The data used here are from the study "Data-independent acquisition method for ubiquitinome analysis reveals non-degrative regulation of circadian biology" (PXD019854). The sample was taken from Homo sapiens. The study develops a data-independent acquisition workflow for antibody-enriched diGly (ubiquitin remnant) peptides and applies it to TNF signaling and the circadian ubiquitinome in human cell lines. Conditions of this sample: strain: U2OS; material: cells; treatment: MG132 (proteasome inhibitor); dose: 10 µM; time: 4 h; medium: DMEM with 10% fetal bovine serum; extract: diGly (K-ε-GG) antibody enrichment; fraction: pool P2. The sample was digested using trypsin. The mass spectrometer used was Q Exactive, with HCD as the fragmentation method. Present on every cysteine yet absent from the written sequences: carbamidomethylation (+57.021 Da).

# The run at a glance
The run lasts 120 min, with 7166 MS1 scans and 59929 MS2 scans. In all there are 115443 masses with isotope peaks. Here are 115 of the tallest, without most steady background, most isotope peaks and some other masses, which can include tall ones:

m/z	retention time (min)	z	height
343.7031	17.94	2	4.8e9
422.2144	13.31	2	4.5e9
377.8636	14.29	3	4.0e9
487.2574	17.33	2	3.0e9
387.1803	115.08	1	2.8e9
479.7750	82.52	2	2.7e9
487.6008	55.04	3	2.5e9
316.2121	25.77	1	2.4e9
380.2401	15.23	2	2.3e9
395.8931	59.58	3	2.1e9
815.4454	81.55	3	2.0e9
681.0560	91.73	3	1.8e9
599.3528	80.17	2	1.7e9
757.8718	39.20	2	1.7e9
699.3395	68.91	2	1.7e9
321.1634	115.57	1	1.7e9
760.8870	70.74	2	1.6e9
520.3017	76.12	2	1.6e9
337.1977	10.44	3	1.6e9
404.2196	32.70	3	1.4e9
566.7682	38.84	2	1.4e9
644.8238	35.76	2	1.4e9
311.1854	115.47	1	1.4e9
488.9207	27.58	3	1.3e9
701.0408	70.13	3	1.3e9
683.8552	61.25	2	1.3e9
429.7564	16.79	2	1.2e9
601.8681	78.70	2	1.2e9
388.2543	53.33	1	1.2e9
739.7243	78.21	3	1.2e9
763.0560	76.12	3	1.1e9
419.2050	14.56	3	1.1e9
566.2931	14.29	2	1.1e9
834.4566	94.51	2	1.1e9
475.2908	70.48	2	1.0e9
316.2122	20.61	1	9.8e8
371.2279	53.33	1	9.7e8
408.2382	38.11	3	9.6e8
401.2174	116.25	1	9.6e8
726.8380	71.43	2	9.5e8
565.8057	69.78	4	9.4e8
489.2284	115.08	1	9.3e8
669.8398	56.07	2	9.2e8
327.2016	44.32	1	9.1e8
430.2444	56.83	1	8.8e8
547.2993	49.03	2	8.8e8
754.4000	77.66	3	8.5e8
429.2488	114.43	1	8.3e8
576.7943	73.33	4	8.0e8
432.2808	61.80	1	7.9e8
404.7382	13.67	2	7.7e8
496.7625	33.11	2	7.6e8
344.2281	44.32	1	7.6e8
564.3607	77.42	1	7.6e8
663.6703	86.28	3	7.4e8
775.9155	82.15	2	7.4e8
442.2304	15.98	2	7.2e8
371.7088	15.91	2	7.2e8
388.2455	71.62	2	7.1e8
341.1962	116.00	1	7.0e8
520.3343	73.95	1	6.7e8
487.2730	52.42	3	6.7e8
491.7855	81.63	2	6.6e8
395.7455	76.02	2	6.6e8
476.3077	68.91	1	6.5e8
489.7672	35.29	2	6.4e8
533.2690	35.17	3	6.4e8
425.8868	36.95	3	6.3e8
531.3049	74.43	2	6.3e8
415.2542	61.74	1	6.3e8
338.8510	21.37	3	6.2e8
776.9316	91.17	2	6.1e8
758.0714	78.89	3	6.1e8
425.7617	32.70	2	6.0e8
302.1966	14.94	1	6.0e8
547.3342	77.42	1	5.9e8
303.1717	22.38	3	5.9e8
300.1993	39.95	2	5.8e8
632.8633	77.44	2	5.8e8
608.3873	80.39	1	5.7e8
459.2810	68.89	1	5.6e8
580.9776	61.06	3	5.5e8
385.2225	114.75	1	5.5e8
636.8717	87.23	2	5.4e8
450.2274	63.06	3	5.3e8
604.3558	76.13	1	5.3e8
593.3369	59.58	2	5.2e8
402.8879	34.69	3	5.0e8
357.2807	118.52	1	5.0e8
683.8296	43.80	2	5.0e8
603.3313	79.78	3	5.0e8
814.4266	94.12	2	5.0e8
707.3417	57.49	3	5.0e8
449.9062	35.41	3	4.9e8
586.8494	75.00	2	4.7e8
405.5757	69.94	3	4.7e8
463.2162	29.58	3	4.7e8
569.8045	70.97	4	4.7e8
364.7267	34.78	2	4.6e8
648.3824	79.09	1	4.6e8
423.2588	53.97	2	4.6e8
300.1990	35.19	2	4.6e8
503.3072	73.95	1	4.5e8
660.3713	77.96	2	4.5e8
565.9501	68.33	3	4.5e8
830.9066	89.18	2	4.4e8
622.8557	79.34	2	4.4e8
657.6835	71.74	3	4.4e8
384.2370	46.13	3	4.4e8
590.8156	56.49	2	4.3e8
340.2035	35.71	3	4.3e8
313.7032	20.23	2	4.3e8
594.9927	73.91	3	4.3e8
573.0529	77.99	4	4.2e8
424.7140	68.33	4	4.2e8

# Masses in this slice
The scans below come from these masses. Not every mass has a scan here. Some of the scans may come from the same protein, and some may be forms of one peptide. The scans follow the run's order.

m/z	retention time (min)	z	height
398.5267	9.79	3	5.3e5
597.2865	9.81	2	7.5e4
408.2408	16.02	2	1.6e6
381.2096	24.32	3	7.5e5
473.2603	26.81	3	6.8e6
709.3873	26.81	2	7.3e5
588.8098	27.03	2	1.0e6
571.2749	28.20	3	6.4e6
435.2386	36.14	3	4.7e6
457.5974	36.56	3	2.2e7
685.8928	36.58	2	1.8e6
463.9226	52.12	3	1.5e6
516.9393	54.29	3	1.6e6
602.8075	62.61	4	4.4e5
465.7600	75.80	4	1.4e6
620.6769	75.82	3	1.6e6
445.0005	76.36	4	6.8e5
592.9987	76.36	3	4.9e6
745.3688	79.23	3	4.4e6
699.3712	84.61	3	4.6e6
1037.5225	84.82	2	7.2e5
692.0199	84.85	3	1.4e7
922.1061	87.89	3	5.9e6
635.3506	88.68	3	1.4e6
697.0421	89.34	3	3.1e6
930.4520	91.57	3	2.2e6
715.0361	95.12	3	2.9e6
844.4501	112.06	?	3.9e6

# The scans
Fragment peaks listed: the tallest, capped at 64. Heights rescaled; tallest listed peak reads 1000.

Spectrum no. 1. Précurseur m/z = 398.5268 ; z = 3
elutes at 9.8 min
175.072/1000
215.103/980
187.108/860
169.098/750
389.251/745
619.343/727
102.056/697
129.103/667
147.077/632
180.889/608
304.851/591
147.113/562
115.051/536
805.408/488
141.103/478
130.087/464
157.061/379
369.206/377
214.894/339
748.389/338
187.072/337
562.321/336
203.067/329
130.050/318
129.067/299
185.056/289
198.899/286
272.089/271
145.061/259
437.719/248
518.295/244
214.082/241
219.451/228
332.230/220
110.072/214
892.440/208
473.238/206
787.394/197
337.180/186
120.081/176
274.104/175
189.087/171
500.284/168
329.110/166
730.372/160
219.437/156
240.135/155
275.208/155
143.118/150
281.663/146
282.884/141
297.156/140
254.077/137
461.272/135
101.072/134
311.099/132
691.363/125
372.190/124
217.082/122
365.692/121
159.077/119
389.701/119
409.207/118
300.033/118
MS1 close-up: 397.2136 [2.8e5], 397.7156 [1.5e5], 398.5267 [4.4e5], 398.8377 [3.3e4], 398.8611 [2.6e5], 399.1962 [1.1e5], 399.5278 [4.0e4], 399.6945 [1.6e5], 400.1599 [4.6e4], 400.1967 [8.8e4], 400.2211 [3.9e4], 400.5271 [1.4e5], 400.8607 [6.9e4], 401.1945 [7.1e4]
Peak annotations: 147.113 is y1 +K, 389.251 is y2 +K(gg), 518.295 is y3 +E, 619.343 is y4 +T, 748.389 is y5 +E, 805.408 is y6 +G, 892.440 is y7 +S, 215.103 is b2 +VD, 129.103 is y1-H2O, 130.087 is y1-NH3, 500.284 is y3-H2O, 730.372 is y5-H2O, 365.692 is y5-H2O(2+), 787.394 is y6-H2O, 437.719 is y7-H2O(2+), 187.108 is a2, 274.104 is internal-SGE, 473.238 is internal-TEK(gg), 102.056 is Imm-E
Match: VDSSGETEK(gg)K, probability 99%

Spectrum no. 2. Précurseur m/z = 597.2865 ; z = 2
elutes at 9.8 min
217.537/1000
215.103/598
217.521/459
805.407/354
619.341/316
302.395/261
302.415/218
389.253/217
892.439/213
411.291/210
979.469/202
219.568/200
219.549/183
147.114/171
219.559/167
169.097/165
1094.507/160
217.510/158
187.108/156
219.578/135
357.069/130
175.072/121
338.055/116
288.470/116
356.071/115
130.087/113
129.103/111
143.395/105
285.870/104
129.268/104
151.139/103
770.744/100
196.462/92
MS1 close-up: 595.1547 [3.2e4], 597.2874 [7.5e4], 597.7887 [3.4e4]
The same neutral mass as scan 1, in a different charge state and at about the same time. The peaks in common include scan 1's b2, y1, y2, y4, y6 and y7.
Peak annotations: 147.114 is y1 +K, 389.253 is y2 +K(gg), 619.341 is y4 +TE, 805.407 is y6 +GE, 892.439 is y7 +S, 979.469 is y8 +S, 1094.507 is y9 +D, 215.103 is b2 +VD, 129.103 is y1-H2O, 130.087 is y1-NH3, 187.108 is a2
Match: VDSSGETEK(gg)K, probability 99%

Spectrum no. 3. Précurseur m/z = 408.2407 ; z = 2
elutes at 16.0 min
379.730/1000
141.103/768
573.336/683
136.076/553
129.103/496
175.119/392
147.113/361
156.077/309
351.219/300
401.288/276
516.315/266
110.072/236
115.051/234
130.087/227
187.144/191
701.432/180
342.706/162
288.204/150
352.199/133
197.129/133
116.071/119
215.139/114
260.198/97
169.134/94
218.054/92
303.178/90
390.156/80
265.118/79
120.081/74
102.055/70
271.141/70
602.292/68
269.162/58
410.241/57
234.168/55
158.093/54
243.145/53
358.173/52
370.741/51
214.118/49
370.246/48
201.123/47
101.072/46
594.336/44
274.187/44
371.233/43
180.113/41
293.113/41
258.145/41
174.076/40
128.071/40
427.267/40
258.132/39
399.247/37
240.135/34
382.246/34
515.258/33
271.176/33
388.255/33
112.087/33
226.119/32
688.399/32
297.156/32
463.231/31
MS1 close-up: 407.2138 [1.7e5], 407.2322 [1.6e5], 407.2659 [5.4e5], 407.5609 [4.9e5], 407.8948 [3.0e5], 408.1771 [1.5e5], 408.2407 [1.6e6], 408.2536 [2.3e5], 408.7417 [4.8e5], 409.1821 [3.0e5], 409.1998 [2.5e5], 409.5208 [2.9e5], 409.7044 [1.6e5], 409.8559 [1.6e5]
Peak annotations: 175.119 is y1 +R, 288.204 is y2 +L, 401.288 is y3 +I, 516.315 is y4 +D, 573.336 is y5 +G, 701.432 is y6 +K, 351.219 is y6(2+), 243.145 is b2 +NK, 158.093 is y1-NH3, 271.176 is y2-NH3, 342.706 is y6-NH3(2+), 226.119 is b2-NH3, 112.087 is Imm-R-NH3
Match: NKGDILR, probability 99%

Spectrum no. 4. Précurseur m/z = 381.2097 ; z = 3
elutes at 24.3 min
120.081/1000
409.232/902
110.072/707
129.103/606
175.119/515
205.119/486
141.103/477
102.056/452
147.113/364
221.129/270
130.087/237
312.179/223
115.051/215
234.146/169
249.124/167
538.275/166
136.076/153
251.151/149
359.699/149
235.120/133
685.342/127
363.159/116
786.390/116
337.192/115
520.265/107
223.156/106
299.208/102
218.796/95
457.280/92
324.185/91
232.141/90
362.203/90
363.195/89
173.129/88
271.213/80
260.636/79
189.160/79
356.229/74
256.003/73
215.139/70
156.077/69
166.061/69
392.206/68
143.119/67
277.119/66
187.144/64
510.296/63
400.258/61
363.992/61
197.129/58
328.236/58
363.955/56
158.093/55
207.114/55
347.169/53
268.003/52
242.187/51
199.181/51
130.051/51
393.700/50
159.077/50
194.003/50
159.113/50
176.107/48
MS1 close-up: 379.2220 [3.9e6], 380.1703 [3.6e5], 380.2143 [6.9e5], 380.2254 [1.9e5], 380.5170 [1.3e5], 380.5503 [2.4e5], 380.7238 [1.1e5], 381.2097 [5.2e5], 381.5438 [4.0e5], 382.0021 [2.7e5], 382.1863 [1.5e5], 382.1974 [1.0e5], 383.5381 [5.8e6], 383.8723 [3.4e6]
Peak annotations: 175.119 is y1 +R, 312.179 is y2 +H, 409.232 is y3 +P, 205.119 is y3(2+), 538.275 is y4 +E, 685.342 is y5 +F, 786.390 is y6 +T, 393.700 is y6(2+), 356.229 is b2 +K(gg)L, 457.280 is b3 +T, 158.093 is y1-NH3, 392.206 is y3-NH3, 520.265 is y4-H2O, 260.636 is y4-H2O(2+), 328.236 is a2, 187.144 is internal-LT-CO, 197.129 is internal-LT-H2O, 215.139 is internal-LT, 221.129 is internal-TF-CO, 235.120 is internal-PH, 249.124 is internal-TF, 277.119 is internal-FE, 102.056 is Imm-E, 110.072 is Imm-H, 120.081 is Imm-F
Match: K(gg)LTFEPHR, probability 99%

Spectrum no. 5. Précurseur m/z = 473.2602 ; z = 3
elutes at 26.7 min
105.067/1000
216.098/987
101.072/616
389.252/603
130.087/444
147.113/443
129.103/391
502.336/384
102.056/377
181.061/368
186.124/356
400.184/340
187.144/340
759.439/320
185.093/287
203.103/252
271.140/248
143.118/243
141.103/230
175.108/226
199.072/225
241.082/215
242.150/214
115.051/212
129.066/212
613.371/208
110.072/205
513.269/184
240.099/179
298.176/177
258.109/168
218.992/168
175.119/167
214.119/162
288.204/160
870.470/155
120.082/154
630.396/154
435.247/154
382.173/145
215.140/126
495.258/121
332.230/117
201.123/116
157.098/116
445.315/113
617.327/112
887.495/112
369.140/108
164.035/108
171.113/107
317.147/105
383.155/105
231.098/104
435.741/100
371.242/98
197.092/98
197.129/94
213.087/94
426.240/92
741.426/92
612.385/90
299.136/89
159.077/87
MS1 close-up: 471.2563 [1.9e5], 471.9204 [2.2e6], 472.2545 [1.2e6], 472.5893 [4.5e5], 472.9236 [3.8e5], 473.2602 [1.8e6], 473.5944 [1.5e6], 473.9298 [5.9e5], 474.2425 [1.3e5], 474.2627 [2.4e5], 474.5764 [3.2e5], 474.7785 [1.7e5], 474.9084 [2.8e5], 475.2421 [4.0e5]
Peak annotations: 147.113 is y1 +K, 389.252 is y2 +K(gg), 502.336 is y3 +L, 630.396 is y4 +Q, 759.439 is y5 +E, 887.495 is y6 +Q, 216.098 is b2 +SQ, 317.147 is b3 +T, 129.103 is y1-H2O, 130.087 is y1-NH3, 371.242 is y2-H2O, 612.385 is y4-H2O, 613.371 is y4-NH3, 741.426 is y5-H2O, 870.470 is y6-NH3, 435.247 is y6-H2O(2+), 435.741 is y6-NH3(2+), 199.072 is b2-NH3, 299.136 is b3-H2O, 400.184 is b4-H2O, 513.269 is b5-H2O, 101.072 is Imm-Q, 102.056 is Imm-E
Match: SQTTLQEQLK(gg)K, probability 99%

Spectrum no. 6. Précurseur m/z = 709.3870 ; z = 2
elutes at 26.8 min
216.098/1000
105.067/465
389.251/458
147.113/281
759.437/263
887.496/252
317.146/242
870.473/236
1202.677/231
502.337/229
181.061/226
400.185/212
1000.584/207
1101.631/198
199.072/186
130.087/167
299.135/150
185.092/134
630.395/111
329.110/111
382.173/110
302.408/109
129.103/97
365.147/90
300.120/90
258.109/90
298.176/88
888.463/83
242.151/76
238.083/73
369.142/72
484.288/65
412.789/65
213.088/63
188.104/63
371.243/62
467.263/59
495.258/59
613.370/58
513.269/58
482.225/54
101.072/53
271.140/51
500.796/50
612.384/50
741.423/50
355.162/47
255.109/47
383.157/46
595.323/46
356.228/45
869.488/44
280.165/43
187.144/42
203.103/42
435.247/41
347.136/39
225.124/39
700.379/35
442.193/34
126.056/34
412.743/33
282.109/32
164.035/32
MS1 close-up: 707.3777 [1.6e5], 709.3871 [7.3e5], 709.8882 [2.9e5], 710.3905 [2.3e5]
Same neutral mass as scan 5, at another charge and at about the same time. Shared peaks include scan 5's b2, b3, y1, y2, y3, y4, y5 and y6.
Peak annotations: 147.113 is y1 +K, 389.251 is y2 +K(gg), 502.337 is y3 +L, 630.395 is y4 +Q, 759.437 is y5 +E, 887.496 is y6 +Q, 1000.584 is y7 +L, 500.796 is y7(2+), 1101.631 is y8 +T, 1202.677 is y9 +T, 216.098 is b2 +SQ, 317.146 is b3 +T, 129.103 is y1-H2O, 130.087 is y1-NH3, 371.243 is y2-H2O, 612.384 is y4-H2O, 613.370 is y4-NH3, 741.423 is y5-H2O, 869.488 is y6-H2O, 870.473 is y6-NH3, 435.247 is y6-H2O(2+), 199.072 is b2-NH3, 299.135 is b3-H2O, 300.120 is b3-NH3, 400.185 is b4-H2O, 513.269 is b5-H2O, 188.104 is a2, 700.379 is precursor-H2O(2+), 185.092 is internal-TT-H2O, 203.103 is internal-TT, 242.151 is internal-LQ, 258.109 is internal-QE, 356.228 is internal-LK(gg), 484.288 is internal-QLK(gg), 101.072 is Imm-Q
Match: SQTTLQEQLK(gg)K, probability 99%

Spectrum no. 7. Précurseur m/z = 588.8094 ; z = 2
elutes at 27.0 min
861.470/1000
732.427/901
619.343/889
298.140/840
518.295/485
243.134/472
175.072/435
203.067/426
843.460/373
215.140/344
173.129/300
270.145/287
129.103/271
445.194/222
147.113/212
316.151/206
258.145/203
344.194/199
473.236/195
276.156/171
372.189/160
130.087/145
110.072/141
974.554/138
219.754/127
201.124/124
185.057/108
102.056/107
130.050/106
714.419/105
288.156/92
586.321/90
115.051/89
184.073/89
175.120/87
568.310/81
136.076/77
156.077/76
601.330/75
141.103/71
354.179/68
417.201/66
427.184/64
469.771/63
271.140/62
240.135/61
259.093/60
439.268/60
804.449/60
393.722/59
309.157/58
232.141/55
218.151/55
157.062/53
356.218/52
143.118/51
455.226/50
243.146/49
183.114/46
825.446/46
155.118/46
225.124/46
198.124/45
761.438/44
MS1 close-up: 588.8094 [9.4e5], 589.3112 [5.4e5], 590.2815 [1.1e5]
Peak annotations: 147.113 is y1 +K, 276.156 is y2 +E, 518.295 is y3 +K(gg), 619.343 is y4 +T, 732.427 is y5 +L, 861.470 is y6 +E, 974.554 is y7 +I, 203.067 is b2 +DS, 316.151 is b3 +I, 445.194 is b4 +E, 129.103 is y1-H2O, 130.087 is y1-NH3, 258.145 is y2-H2O, 601.330 is y4-H2O, 714.419 is y5-H2O, 843.460 is y6-H2O, 185.057 is b2-H2O, 298.140 is b3-H2O, 427.184 is b4-H2O, 175.072 is a2, 288.156 is a3, 417.201 is a4, 173.129 is internal-SI-CO, 183.114 is internal-SI-H2O, 201.124 is internal-SI, 215.140 is internal-LT, 225.124 is internal-IE-H2O, 243.134 is internal-IE, 344.194 is internal-TK(gg), 354.179 is internal-K(gg)E-H2O, 356.218 is internal-IEL, 372.189 is internal-K(gg)E, 455.226 is internal-TK(gg)E-H2O, 473.236 is internal-TK(gg)E, 586.321 is internal-ELTK(gg), 102.056 is Imm-E
Match: DSIELTK(gg)EK, probability 99%

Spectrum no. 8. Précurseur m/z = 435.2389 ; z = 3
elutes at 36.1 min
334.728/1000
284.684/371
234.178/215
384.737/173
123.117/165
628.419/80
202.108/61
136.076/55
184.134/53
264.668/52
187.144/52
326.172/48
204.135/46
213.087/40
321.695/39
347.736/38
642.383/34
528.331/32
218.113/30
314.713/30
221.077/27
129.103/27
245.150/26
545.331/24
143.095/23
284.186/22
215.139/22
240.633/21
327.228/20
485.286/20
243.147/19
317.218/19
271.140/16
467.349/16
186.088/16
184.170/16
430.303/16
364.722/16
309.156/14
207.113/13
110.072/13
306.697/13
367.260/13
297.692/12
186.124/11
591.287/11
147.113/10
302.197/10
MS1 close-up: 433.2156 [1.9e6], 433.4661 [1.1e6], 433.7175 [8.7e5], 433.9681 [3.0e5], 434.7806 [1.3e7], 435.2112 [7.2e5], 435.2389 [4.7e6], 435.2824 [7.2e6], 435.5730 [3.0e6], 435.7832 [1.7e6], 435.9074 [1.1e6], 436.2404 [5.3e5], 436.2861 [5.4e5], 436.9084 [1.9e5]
Peak annotations: 147.113 is y1 +K, 204.135 is y2 +G, 317.218 is y3 +I, 430.303 is y4 +L, 545.331 is y5 +D, 642.383 is y6 +P, 321.695 is y6(2+), 591.287 is b4, 129.103 is y1-H2O, 186.124 is y2-H2O, 136.076 is Imm-Y
Match: YK(gg)GQAPDLIGK, probability 90%

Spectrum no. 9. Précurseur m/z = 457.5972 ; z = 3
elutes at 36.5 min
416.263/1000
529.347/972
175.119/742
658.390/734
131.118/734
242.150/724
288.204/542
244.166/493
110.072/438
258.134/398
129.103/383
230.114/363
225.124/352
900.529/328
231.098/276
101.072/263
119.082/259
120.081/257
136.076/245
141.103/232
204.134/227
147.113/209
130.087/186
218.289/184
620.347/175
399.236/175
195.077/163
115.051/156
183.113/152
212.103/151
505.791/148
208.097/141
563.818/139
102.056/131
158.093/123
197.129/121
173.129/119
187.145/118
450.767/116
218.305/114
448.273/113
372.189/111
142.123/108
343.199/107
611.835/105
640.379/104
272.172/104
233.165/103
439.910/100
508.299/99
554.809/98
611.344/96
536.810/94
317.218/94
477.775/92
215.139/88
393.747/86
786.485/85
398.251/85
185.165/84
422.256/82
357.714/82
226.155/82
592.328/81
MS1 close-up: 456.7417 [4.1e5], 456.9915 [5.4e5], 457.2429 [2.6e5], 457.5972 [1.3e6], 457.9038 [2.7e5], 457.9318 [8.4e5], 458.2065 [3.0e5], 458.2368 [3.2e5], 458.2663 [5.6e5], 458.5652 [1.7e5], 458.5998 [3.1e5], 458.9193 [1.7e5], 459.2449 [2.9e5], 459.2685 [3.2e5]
Peak annotations: 175.119 is y1 +R, 288.204 is y2 +L, 416.263 is y3 +Q, 529.347 is y4 +L, 658.390 is y5 +E, 900.529 is y6 +K(gg), 450.767 is y6(2+), 242.150 is b2 +LQ, 343.199 is b3 +T, 158.093 is y1-NH3, 398.251 is y3-H2O, 399.236 is y3-NH3, 640.379 is y5-H2O, 505.791 is y7-H2O(2+), 620.347 is y9-H2O(2+), 225.124 is b2-NH3, 212.103 is internal-QT-H2O, 230.114 is internal-QT, 372.189 is internal-K(gg)E, 101.072 is Imm-Q, 102.056 is Imm-E
Match: LQTQK(gg)ELQLR, probability 99%

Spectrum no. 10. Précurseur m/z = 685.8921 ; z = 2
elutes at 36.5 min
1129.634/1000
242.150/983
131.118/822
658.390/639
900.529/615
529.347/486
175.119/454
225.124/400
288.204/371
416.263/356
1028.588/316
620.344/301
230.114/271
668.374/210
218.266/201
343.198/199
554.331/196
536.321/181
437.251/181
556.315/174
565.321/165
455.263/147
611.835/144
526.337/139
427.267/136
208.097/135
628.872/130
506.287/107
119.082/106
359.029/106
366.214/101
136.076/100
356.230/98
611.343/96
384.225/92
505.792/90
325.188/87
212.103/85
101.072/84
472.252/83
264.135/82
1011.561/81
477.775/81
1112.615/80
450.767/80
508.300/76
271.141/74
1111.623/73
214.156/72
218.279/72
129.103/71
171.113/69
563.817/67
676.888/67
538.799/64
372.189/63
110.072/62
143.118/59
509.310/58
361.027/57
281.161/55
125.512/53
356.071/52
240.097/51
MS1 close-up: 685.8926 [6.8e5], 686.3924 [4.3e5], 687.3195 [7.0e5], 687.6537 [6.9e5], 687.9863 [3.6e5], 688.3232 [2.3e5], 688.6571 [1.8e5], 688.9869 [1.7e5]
Same neutral mass as scan 9, in a different charge state and at about the same time. Recurring here: that scan's b3, y1, y2, y3, y4, y5, y6 and y6(2+).
Peak annotations: 175.119 is y1 +R, 288.204 is y2 +L, 416.263 is y3 +Q, 529.347 is y4 +L, 658.390 is y5 +E, 900.529 is y6 +K(gg), 450.767 is y6(2+), 1028.588 is y7 +Q, 1129.634 is y8 +T, 565.321 is y8(2+), 242.150 is b2 +LQ, 343.198 is b3 +T, 1011.561 is y7-NH3, 505.792 is y7-H2O(2+), 506.287 is y7-NH3(2+), 1111.623 is y8-H2O, 1112.615 is y8-NH3, 556.315 is y8-H2O(2+), 620.344 is y9-H2O(2+), 225.124 is b2-NH3, 325.188 is b3-H2O, 214.156 is a2, 676.888 is precursor-H2O(2+), 212.103 is internal-QT-H2O, 230.114 is internal-QT, 372.189 is internal-K(gg)E, 472.252 is internal-TQK(gg), 101.072 is Imm-Q
Match: LQTQK(gg)ELQLR, probability 99%

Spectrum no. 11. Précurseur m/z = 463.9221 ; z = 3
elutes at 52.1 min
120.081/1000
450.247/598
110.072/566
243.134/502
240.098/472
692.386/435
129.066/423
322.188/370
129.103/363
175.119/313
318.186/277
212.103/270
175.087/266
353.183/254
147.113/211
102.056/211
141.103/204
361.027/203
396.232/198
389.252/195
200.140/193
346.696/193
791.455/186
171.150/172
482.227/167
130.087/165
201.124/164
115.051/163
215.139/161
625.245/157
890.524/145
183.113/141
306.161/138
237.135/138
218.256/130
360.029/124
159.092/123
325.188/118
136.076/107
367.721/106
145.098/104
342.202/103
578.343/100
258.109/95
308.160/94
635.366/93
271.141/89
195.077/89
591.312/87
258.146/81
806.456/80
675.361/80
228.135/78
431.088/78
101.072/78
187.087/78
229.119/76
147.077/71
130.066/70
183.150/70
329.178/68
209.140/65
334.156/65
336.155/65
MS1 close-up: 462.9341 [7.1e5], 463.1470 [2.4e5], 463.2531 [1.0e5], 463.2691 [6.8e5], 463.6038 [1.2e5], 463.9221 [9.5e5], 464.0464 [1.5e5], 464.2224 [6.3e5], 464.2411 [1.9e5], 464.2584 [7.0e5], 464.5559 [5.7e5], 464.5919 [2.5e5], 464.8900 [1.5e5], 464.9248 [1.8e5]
Peak annotations: 175.119 is y1 +R, 322.188 is y2 +F, 450.247 is y3 +Q, 692.386 is y4 +K(gg), 346.696 is y4(2+), 791.455 is y5 +V, 396.232 is y5(2+), 890.524 is y6 +V, 258.109 is b2 +EQ, 675.361 is y4-NH3, 240.098 is b2-H2O, 353.183 is b3-H2O, 482.227 is b4-H2O, 102.056 is a1, 342.202 is internal-LEV, 101.072 is Imm-Q, 120.081 is Imm-F
Match: EQLEVVK(gg)QFR, probability 99%

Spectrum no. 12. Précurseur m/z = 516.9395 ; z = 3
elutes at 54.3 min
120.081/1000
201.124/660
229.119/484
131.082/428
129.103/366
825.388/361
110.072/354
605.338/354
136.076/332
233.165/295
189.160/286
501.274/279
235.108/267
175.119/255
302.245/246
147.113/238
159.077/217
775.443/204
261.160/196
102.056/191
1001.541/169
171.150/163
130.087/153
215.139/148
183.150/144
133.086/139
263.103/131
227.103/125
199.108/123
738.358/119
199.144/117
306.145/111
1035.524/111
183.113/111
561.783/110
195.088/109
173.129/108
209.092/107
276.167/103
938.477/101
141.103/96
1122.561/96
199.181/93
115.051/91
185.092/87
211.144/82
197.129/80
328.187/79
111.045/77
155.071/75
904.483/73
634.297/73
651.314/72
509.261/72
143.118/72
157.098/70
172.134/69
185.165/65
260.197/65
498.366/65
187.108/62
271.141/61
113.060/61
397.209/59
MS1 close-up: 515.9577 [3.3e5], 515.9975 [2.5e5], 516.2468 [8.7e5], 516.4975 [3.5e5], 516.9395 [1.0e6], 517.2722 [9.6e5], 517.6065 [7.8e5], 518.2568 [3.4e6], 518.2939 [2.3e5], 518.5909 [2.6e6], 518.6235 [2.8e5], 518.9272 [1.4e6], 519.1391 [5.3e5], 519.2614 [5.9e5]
Peak annotations: 175.119 is y1 +R, 276.167 is y2 +T, 605.338 is y4 +SK(gg), 775.443 is y6 +GL, 904.483 is y7 +E, 1001.541 is y8 +P, 501.274 is y8(2+), 159.077 is b2 +SA, 306.145 is b3 +F, 131.082 is a2, 397.209 is internal-PEGL, 102.056 is Imm-E, 120.081 is Imm-F
Match: SAFLEPEGLSK(gg)TR, probability 99%

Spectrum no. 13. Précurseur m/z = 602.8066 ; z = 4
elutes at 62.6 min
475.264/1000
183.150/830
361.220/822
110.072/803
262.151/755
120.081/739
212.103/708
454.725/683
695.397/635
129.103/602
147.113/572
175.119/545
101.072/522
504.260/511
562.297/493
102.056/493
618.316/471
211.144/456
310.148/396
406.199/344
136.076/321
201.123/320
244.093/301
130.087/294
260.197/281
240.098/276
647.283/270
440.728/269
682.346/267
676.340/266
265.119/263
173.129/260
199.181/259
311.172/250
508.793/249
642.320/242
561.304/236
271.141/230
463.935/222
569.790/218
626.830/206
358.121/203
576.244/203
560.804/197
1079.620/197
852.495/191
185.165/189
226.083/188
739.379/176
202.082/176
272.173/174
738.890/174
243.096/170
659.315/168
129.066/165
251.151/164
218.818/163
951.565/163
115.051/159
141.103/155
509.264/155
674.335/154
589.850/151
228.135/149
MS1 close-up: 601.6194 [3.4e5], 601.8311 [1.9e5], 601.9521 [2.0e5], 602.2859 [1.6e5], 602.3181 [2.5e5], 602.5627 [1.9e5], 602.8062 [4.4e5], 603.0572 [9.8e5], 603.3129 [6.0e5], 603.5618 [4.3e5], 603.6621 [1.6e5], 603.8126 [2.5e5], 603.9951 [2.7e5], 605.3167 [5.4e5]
Peak annotations: 147.113 is y1 +K, 260.197 is y2 +L, 852.495 is y7, 951.565 is y8 +V, 1079.620 is y9 +Q, 589.850 is y10(2+) +V, 695.397 is y12(2+) +PN, 463.935 is y12(3+), 576.244 is b4, 647.283 is b5 +A, 129.103 is y1-H2O, 130.087 is y1-NH3, 101.072 is Imm-Q, 102.056 is Imm-E, 110.072 is Imm-H
Match: AK(gg)M(ox)DAEQDPNVQVDHLNLLK, probability 90%

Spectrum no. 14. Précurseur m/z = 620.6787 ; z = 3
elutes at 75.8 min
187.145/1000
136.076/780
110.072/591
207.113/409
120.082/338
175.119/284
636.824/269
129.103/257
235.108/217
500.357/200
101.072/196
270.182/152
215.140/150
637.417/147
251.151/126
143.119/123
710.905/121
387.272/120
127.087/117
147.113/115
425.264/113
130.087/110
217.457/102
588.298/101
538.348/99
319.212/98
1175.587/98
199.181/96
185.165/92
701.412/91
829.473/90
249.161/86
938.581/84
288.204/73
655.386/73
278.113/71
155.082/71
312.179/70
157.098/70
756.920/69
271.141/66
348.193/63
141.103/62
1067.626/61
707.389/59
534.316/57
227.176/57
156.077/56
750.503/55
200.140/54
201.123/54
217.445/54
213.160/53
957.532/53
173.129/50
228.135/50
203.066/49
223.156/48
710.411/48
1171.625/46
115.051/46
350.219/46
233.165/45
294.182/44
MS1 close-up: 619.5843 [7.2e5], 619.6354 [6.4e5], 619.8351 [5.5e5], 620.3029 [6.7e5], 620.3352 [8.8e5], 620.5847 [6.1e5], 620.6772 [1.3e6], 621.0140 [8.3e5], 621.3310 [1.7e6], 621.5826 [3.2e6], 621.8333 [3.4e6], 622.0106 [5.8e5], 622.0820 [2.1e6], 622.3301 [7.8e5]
Peak annotations: 175.119 is y1 +R, 312.179 is y2 +H, 425.264 is y3 +L, 538.348 is y4 +I, 701.412 is y5 +Y, 829.473 is y6 +Q, 957.532 is y7 +Q, 1171.625 is y9 +DV, 707.389 is y10(2+) +K(gg), 756.920 is y11(2+) +V, 235.108 is b2 +AY, 348.193 is b3 +I, 207.113 is a2, 101.072 is Imm-Q, 110.072 is Imm-H, 136.076 is Imm-Y
Match: AYIVK(gg)DVQQYILHR, probability 99%

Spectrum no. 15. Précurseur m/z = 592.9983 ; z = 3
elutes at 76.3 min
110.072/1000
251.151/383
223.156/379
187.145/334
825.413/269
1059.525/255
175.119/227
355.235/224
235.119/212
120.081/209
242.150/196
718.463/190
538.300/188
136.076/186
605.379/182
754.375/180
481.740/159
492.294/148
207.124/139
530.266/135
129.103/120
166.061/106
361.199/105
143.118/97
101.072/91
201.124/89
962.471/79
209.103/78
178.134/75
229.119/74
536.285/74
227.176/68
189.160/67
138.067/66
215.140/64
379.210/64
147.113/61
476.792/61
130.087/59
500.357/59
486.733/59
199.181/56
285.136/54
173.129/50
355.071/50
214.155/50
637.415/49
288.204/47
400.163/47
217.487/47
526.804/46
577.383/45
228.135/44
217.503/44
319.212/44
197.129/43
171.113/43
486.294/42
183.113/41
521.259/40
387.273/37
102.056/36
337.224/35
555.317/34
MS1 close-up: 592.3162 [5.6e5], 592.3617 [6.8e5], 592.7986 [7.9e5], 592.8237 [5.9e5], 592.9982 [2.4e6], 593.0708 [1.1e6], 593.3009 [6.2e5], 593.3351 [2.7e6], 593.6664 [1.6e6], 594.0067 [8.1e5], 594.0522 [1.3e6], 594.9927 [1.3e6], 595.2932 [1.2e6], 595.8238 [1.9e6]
Peak annotations: 175.119 is y1 +R, 538.300 is y4 +IYS, 754.375 is y6 +TD, 825.413 is y7 +A, 962.471 is y8 +H, 481.740 is y8(2+), 1059.525 is y9 +P, 530.266 is y9(2+), 251.151 is b2 +HL, 379.210 is b3 +Q, 492.294 is b4 +L, 605.379 is b5 +L, 718.463 is b6 +L, 476.792 is b8(2+) +PH, 521.259 is y9-H2O(2+), 361.199 is b3-H2O, 223.156 is a2, 577.383 is a5, 199.181 is internal-LL-CO, 201.124 is internal-DI-CO, 207.124 is internal-PH-CO, 209.103 is internal-HA, 214.155 is internal-LQ-CO, 227.176 is internal-LL, 229.119 is internal-DI, 235.119 is internal-PH, 242.150 is internal-LQ, 355.235 is internal-LQL, 101.072 is Imm-Q, 110.072 is Imm-H, 136.076 is Imm-Y
Match: HLQLLLPHATDIYSR, probability 99%

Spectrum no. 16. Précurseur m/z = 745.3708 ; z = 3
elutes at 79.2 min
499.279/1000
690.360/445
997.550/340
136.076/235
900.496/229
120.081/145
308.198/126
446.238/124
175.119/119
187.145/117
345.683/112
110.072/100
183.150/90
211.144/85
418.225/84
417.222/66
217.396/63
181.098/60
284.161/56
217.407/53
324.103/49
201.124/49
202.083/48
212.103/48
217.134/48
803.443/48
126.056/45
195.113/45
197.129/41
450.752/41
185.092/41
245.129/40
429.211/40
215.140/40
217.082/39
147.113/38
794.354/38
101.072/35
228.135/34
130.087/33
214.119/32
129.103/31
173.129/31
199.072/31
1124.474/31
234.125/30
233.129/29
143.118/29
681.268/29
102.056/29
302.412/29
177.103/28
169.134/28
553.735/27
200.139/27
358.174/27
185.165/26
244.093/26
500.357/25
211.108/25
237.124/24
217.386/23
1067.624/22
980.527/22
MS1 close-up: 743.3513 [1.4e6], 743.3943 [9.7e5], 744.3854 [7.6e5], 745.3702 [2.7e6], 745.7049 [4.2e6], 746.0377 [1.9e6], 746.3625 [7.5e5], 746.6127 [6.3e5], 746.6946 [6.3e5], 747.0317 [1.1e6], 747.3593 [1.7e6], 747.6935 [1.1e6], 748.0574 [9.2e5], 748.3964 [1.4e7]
Peak annotations: 175.119 is y1 +R, 446.238 is y4 +PSS, 690.360 is y6 +PF, 345.683 is y6(2+), 803.443 is y7 +L, 900.496 is y8 +P, 450.752 is y8(2+), 997.550 is y9 +P, 499.279 is y9(2+), 324.103 is b2 +YC, 681.268 is b4 +DK(gg), 794.354 is b5 +I, 1124.474 is b8 +NSE, 429.211 is y4-NH3, 980.527 is y9-NH3, 553.735 is b8-H2O(2+), 183.150 is internal-IP-CO, 185.092 is internal-PS, 195.113 is internal-PP, 199.072 is internal-SE-H2O, 200.139 is internal-IN-CO, 202.083 is internal-NS, 211.144 is internal-IP, 217.082 is internal-SE, 217.134 is internal-PF-CO, 228.135 is internal-IN, 245.129 is internal-PF, 308.198 is internal-IPP, 358.174 is internal-DK(gg), 102.056 is Imm-E, 120.081 is Imm-F, 136.076 is Imm-Y
Match: YCDK(gg)INSEIPPLPFPSSR, probability 99%

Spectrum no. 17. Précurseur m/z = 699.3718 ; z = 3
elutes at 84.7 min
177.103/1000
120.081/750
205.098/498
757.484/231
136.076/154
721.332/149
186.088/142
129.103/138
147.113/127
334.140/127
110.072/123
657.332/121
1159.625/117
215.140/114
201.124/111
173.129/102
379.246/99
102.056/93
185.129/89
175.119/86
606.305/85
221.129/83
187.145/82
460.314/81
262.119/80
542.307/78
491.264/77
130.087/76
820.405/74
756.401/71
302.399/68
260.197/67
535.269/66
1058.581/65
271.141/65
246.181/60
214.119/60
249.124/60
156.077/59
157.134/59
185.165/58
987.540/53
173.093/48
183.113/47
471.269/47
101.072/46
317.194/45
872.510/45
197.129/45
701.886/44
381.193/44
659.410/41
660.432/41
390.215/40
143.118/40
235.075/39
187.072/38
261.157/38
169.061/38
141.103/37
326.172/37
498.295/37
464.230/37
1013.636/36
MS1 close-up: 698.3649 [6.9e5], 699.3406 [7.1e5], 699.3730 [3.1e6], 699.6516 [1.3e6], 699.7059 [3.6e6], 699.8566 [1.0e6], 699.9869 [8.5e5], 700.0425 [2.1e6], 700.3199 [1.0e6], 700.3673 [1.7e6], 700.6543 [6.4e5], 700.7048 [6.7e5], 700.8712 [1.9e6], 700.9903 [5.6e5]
Peak annotations: 147.113 is y1 +K, 260.197 is y2 +I, 187.145 is y3(2+) +L, 460.314 is y4 +S, 660.432 is y6 +SL, 757.484 is y7 +P, 379.246 is y7(2+), 872.510 is y8 +D, 987.540 is y9 +D, 1058.581 is y10 +A, 1159.625 is y11 +T, 205.098 is b2 +GF, 334.140 is b3 +E, 129.103 is y1-H2O, 130.087 is y1-NH3, 177.103 is a2, 173.093 is internal-TA, 173.129 is internal-SL-CO, 183.113 is internal-SL-H2O, 187.072 is internal-AD, 197.129 is internal-LT-H2O, 201.124 is internal-SL, 215.140 is internal-LT, 221.129 is internal-TF-CO, 249.124 is internal-TF, 390.215 is internal-FK(gg), 491.264 is internal-TFK(gg), 498.295 is internal-PSLSL, 102.056 is Imm-E, 120.081 is Imm-F
Match: GFELTFK(gg)TADDPSLSLIK, probability 99%

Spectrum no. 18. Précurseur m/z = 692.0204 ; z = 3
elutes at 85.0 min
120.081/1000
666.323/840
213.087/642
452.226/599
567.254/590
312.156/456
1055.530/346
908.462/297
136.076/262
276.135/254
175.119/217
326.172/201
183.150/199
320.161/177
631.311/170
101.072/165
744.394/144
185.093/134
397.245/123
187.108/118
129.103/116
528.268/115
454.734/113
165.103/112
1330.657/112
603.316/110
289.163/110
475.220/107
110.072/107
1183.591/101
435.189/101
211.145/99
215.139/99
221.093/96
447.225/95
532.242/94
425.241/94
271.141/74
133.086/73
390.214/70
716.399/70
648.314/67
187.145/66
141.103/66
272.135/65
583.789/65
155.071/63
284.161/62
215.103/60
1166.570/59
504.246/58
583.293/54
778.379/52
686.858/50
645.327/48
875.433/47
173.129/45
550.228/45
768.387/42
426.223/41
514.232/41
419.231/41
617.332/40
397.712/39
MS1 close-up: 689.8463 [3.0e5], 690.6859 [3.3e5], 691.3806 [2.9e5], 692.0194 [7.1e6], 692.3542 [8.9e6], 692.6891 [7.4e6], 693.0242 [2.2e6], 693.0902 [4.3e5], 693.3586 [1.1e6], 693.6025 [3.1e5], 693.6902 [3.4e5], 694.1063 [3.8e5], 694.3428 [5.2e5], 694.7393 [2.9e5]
Peak annotations: 175.119 is y1 +R, 289.163 is y2 +N, 452.226 is y3 +Y, 567.254 is y4 +D, 666.323 is y5 +V, 908.462 is y6 +K(gg), 454.734 is y6(2+), 1055.530 is y7 +F, 528.268 is y7(2+), 1183.591 is y8 +Q, 1330.657 is y9 +F, 211.145 is b2 +LP, 326.172 is b3 +D, 425.241 is b4 +V, 645.327 is b6 +YG, 744.394 is b7 +V, 272.135 is y2-NH3, 550.228 is y4-NH3, 648.314 is y5-H2O, 583.293 is y8-H2O(2+), 583.789 is y8-NH3(2+), 183.150 is a2, 397.245 is a4, 617.332 is a6, 716.399 is a7, 185.093 is internal-PD-CO, 187.108 is internal-DV-CO, 213.087 is internal-PD, 215.103 is internal-DV, 221.093 is internal-YG, 276.135 is internal-FQ, 312.156 is internal-PDV, 320.161 is internal-VYG, 390.214 is internal-FK(gg), 419.231 is internal-VYGV, 435.189 is internal-DVYG, 475.220 is internal-PDVY, 532.242 is internal-PDVYG, 631.311 is internal-PDVYGV, 101.072 is Imm-Q, 120.081 is Imm-F, 136.076 is Imm-Y
Match: LPDVYGVFQFK(gg)VDYNR, probability 99%

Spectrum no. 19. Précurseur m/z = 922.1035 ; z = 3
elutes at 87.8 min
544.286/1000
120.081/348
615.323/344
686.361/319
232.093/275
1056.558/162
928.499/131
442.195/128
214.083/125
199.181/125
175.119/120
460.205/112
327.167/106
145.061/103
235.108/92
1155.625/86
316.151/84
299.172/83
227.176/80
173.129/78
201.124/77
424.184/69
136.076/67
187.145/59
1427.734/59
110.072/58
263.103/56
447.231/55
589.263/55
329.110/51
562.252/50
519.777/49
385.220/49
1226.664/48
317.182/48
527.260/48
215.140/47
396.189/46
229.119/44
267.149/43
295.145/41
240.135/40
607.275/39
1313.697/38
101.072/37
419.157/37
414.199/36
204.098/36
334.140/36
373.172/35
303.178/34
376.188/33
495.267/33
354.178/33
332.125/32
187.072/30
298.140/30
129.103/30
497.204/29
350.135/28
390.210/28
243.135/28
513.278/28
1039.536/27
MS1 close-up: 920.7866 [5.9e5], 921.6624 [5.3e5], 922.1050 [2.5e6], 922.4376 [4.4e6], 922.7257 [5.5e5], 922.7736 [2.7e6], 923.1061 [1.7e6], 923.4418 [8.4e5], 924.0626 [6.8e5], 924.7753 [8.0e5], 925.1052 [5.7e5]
Peak annotations: 175.119 is y1 +R, 303.178 is y2 +Q, 390.210 is y3 +S, 447.231 is y4 +G, 544.286 is y5 +P, 615.323 is y6 +A, 686.361 is y7 +A, 928.499 is y8 +K(gg), 1056.558 is y9 +Q, 1155.625 is y10 +V, 1226.664 is y11 +A, 1313.697 is y12 +S, 1427.734 is y13 +N, 145.061 is b2 +SG, 232.093 is b3 +S, 460.205 is b5 +LD, 607.275 is b6 +F, 527.260 is y5-NH3, 1039.536 is y9-NH3, 519.777 is y9-H2O(2+), 214.083 is b3-H2O, 327.167 is b4-H2O, 442.195 is b5-H2O, 589.263 is b6-H2O, 204.098 is a3, 173.129 is internal-SL-CO, 201.124 is internal-SL, 229.119 is internal-LD, 235.108 is internal-FS, 240.135 is internal-AAP, 263.103 is internal-DF, 267.149 is internal-FF-CO, 295.145 is internal-FF, 298.140 is internal-SLD-H2O, 299.172 is internal-AVQ, 316.151 is internal-SLD, 332.125 is internal-FSD-H2O, 350.135 is internal-FSD, 373.172 is internal-GSLD, 376.188 is internal-LDF, 385.220 is internal-K(gg)AA, 497.204 is internal-DFFS, 513.278 is internal-QK(gg)AA, 101.072 is Imm-Q, 120.081 is Imm-F
Match: SGSLDFFSDSFFNSAVQK(gg)AAPGSQR, probability 99%

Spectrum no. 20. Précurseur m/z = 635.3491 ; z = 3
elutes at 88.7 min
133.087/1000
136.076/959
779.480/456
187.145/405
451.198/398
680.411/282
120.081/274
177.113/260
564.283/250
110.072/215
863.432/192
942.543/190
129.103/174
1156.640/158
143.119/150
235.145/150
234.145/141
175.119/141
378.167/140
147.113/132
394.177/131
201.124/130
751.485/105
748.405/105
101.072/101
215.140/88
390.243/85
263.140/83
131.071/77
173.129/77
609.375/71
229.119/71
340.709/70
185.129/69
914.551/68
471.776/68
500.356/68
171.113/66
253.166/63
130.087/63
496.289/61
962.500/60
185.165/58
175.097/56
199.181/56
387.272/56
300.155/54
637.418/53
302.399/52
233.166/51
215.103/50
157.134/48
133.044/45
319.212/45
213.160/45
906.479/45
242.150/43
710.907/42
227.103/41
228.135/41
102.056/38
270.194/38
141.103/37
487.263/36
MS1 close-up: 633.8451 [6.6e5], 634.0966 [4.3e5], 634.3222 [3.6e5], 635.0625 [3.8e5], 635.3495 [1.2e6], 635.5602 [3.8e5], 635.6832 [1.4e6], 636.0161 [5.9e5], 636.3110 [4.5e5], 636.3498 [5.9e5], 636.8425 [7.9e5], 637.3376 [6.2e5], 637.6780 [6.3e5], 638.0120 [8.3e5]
Peak annotations: 147.113 is y1 +K, 234.145 is y2 +S, 394.177 is y3 +C, 451.198 is y4 +G, 564.283 is y5 +L, 748.405 is y7 +LA, 863.432 is y8 +D, 962.500 is y9 +V, 270.194 is b2 +LR, 496.289 is b4 +PE, 609.375 is b5 +I, 680.411 is b6 +A, 340.709 is b6(2+), 779.480 is b7 +V, 390.243 is b7(2+), 942.543 is b8 +Y, 471.776 is b8(2+), 1156.640 is b10 +VD, 129.103 is y1-H2O, 130.087 is y1-NH3, 253.166 is b2-NH3, 175.119 is b3-H2O(2+), 751.485 is a7, 914.551 is a8, 143.119 is internal-AV-CO, 157.134 is internal-IA-CO, 171.113 is internal-AV, 185.129 is internal-IA, 201.124 is internal-DL-CO, 215.103 is internal-VD, 227.103 is internal-PE, 229.119 is internal-DL, 235.145 is internal-VY-CO, 242.150 is internal-ALG, 263.140 is internal-VY, 300.155 is internal-DLA, 378.167 is internal-YVD, 102.056 is Imm-E, 133.044 is Imm-C(cam), 136.076 is Imm-Y
Match: LRPEIAVYVDLALGCSK, probability 99%

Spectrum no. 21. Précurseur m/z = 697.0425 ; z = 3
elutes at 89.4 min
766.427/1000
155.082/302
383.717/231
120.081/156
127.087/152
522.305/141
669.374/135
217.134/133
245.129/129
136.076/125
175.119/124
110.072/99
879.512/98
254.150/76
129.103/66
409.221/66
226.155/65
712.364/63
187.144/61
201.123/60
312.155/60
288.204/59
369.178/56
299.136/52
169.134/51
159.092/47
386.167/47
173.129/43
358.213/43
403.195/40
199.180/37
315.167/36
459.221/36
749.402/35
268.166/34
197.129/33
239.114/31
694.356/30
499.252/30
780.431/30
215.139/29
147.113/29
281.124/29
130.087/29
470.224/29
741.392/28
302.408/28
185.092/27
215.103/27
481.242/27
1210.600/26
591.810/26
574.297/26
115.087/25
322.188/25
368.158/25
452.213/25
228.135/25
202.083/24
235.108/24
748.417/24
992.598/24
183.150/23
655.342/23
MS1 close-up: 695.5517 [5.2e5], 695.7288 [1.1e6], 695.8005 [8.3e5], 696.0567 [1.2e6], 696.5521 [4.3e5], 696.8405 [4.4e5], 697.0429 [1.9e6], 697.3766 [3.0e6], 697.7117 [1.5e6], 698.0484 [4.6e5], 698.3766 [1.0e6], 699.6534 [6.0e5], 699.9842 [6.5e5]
Peak annotations: 175.119 is y1 +R, 322.188 is y2 +F, 409.221 is y3 +S, 522.305 is y4 +L, 669.374 is y5 +F, 766.427 is y6 +P, 383.717 is y6(2+), 879.512 is y7 +I, 992.598 is y8 +L, 155.082 is b2 +GP, 254.150 is b3 +V, 369.178 is b4 +D, 470.224 is b5 +T, 712.364 is b6 +K(gg), 1210.600 is b11, 748.417 is y6-H2O, 749.402 is y6-NH3, 452.213 is b5-H2O, 694.356 is b6-H2O, 127.087 is a2, 226.155 is a3, 169.134 is internal-PV-CO, 173.129 is internal-SL-CO, 185.092 is internal-PS, 197.129 is internal-PV, 201.123 is internal-SL, 202.083 is internal-SN, 215.103 is internal-VD, 217.134 is internal-PF-CO, 235.108 is internal-SF, 245.129 is internal-PF, 281.124 is internal-PSN-H2O, 299.136 is internal-PSN, 312.155 is internal-PVD, 315.167 is internal-NSL, 358.213 is internal-IPF, 386.167 is internal-PSNS, 459.221 is internal-DTK(gg), 499.252 is internal-PSNSL, 655.342 is internal-PVDTK(gg), 120.081 is Imm-F
Match: GPVDTK(gg)PSNSLIPFLSFR, probability 99%

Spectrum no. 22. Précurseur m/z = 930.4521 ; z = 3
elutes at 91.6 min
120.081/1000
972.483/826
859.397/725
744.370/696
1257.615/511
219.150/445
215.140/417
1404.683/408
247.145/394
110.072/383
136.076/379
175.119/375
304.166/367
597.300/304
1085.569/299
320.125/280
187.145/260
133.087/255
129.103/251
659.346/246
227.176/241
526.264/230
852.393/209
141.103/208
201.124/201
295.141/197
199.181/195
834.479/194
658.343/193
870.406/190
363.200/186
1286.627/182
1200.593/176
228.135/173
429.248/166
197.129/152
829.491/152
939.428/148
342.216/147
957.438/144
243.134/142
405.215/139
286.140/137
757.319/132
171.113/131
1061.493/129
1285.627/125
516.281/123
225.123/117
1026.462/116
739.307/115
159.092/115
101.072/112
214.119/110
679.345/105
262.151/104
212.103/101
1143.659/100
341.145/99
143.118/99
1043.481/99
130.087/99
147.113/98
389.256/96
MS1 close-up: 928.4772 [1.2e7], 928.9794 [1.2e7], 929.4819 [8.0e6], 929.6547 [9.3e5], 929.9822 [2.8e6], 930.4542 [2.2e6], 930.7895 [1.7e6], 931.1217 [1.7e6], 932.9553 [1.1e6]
Peak annotations: 175.119 is y1 +R, 262.151 is y2 +S, 363.200 is y3 +T, 526.264 is y4 +Y, 597.300 is y5 +A, 744.370 is y6 +F, 859.397 is y7 +D, 972.483 is y8 +L, 1085.569 is y9 +I, 1200.593 is y10 +D, 1257.615 is y11 +G, 1404.683 is y12 +F, 243.134 is b2 +EL, 757.319 is b6, 870.406 is b7 +I, 957.438 is b8 +S, 225.123 is b2-H2O, 739.307 is b6-H2O, 852.393 is b7-H2O, 939.428 is b8-H2O, 1026.462 is b9-H2O, 215.140 is a2, 199.181 is internal-IL-CO, 201.124 is internal-IS, 219.150 is internal-VF-CO, 227.176 is internal-IL, 247.145 is internal-VF, 286.140 is internal-GDI, 304.166 is internal-VFG, 320.125 is internal-FGD, 342.216 is internal-K(gg)V, 429.248 is internal-SK(gg)V, 516.281 is internal-SSK(gg)V, 110.072 is Imm-H, 120.081 is Imm-F, 136.076 is Imm-Y
Match: ELEM(ox)HTISSK(gg)VFGDILDFAYTSR, probability 99%

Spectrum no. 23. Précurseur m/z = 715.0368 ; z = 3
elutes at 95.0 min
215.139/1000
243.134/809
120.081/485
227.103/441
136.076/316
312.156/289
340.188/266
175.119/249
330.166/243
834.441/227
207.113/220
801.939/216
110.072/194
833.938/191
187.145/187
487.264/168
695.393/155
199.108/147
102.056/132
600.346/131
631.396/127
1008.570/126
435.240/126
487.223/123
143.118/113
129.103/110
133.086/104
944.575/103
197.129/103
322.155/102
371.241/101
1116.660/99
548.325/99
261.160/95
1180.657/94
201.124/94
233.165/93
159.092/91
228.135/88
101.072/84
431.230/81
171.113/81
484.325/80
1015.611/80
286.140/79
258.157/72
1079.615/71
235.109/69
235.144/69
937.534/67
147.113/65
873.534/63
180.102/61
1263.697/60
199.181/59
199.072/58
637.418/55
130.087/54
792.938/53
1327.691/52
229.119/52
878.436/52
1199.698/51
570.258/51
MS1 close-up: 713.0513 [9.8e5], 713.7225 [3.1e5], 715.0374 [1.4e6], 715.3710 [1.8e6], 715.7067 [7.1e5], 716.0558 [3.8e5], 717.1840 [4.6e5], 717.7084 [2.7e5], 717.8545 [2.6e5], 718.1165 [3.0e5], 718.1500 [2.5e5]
Peak annotations: 175.119 is y1 +R, 322.155 is y2 +M(ox), 435.240 is y3 +L, 548.325 is y4 +L, 695.393 is y5 +F, 937.534 is y6 +K(gg), 1008.570 is y7 +A, 1079.615 is y8 +A, 1180.657 is y9 +T, 1327.691 is y10 +M(ox), 833.938 is y13(2+) +PEL, 243.134 is b2 +LE, 330.166 is b3 +S, 258.157 is y2-CH4SO, 371.241 is y3-CH4SO, 484.325 is y4-CH4SO, 631.396 is y5-CH4SO, 873.534 is y6-CH4SO, 944.575 is y7-CH4SO, 1015.611 is y8-CH4SO, 1116.660 is y9-CH4SO, 1263.697 is y10-CH4SO, 801.939 is y13-CH4SO(2+), 312.156 is b3-H2O, 215.139 is a2, 199.108 is internal-PE-CO, 207.113 is internal-SF-CO, 227.103 is internal-PE, 233.165 is internal-FL-CO, 235.109 is internal-SF, 261.160 is internal-FL, 340.188 is internal-PEL, 487.223 is internal-PELM(ox), 102.056 is Imm-E, 120.081 is Imm-F, 834.441 is y13(2+) isotope
Match: LESFPELM(ox)TAAK(gg)FLLM(ox)R, probability 99%

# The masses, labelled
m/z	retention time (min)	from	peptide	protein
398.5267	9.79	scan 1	VDSSGETEK(gg)K	HERC1
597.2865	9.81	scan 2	VDSSGETEK(gg)K	HERC1
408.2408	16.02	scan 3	NKGDILR	MCM3AP
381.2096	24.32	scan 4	K(gg)LTFEPHR	HERC1
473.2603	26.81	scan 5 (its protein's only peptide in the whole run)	SQTTLQEQLK(gg)K	ARHGEF39 (rests on one peptide)
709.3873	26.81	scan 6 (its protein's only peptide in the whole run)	SQTTLQEQLK(gg)K	ARHGEF39 (rests on one peptide)
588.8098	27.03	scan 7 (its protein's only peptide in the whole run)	DSIELTK(gg)EK	CEP126 (rests on one peptide)
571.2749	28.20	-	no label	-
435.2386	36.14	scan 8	YK(gg)GQAPDLIGK	HERC1
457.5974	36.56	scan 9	LQTQK(gg)ELQLR	MCM3AP
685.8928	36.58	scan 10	LQTQK(gg)ELQLR	MCM3AP
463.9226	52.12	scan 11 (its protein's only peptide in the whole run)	EQLEVVK(gg)QFR	FANCM (rests on one peptide)
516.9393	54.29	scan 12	SAFLEPEGLSK(gg)TR	MCM3AP
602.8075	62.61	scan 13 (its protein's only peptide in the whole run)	AK(gg)M(ox)DAEQDPNVQVDHLNLLK	NUCB1 (rests on one peptide)
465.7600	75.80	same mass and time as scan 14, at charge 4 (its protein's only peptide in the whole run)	AYIVK(gg)DVQQYILHR	ANKRD50 (rests on one peptide)
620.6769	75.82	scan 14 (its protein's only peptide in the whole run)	AYIVK(gg)DVQQYILHR	ANKRD50 (rests on one peptide)
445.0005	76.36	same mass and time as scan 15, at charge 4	HLQLLLPHATDIYSR	HERC1
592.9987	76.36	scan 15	HLQLLLPHATDIYSR	HERC1
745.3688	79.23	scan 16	YCDK(gg)INSEIPPLPFPSSR	HERC1
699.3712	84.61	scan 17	GFELTFK(gg)TADDPSLSLIK	DDOST
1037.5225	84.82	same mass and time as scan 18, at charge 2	LPDVYGVFQFK(gg)VDYNR	DDOST
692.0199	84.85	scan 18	LPDVYGVFQFK(gg)VDYNR	DDOST
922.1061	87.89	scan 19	SGSLDFFSDSFFNSAVQK(gg)AAPGSQR	DDOST
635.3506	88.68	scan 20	LRPEIAVYVDLALGCSK	HERC1
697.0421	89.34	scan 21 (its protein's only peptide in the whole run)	GPVDTK(gg)PSNSLIPFLSFR	CDC42BPG (rests on one peptide)
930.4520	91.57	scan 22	ELEM(ox)HTISSK(gg)VFGDILDFAYTSR	PATZ1
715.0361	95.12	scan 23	LESFPELM(ox)TAAK(gg)FLLM(ox)R	PATZ1
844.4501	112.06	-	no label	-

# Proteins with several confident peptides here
- Scans 1, 2, 4, 8, 15, 16 and 20: 6 peptides of Probable E3 ubiquitin-protein ligase HERC1 (HERC1, Q15751). These scans cover residues 448-455, 768-785, 1018-1032, 1214-1230, 1879-1888 and 3058-3068 of its 4861 residues.
- Scans 3, 9, 10 and 12: 3 peptides of Germinal-center associated nuclear protein (MCM3AP, O60318). These scans cover residues 816-822, 937-949 and 1797-1806 of its 1980 residues.
- Scans 17, 18 and 19: 3 peptides of Dolichyl-diphosphooligosaccharide--protein glycosyltransferase 48 kDa subunit (DDOST, P39656). These scans cover residues 71-88, 258-282 and 381-396 of its 456 residues.
- Scans 22 and 23: 2 peptides of POZ-, AT hook-, and zinc finger-containing protein 1 (PATZ1, Q9HBE1). These scans cover residues 103-125 and 130-146 of its 687 residues.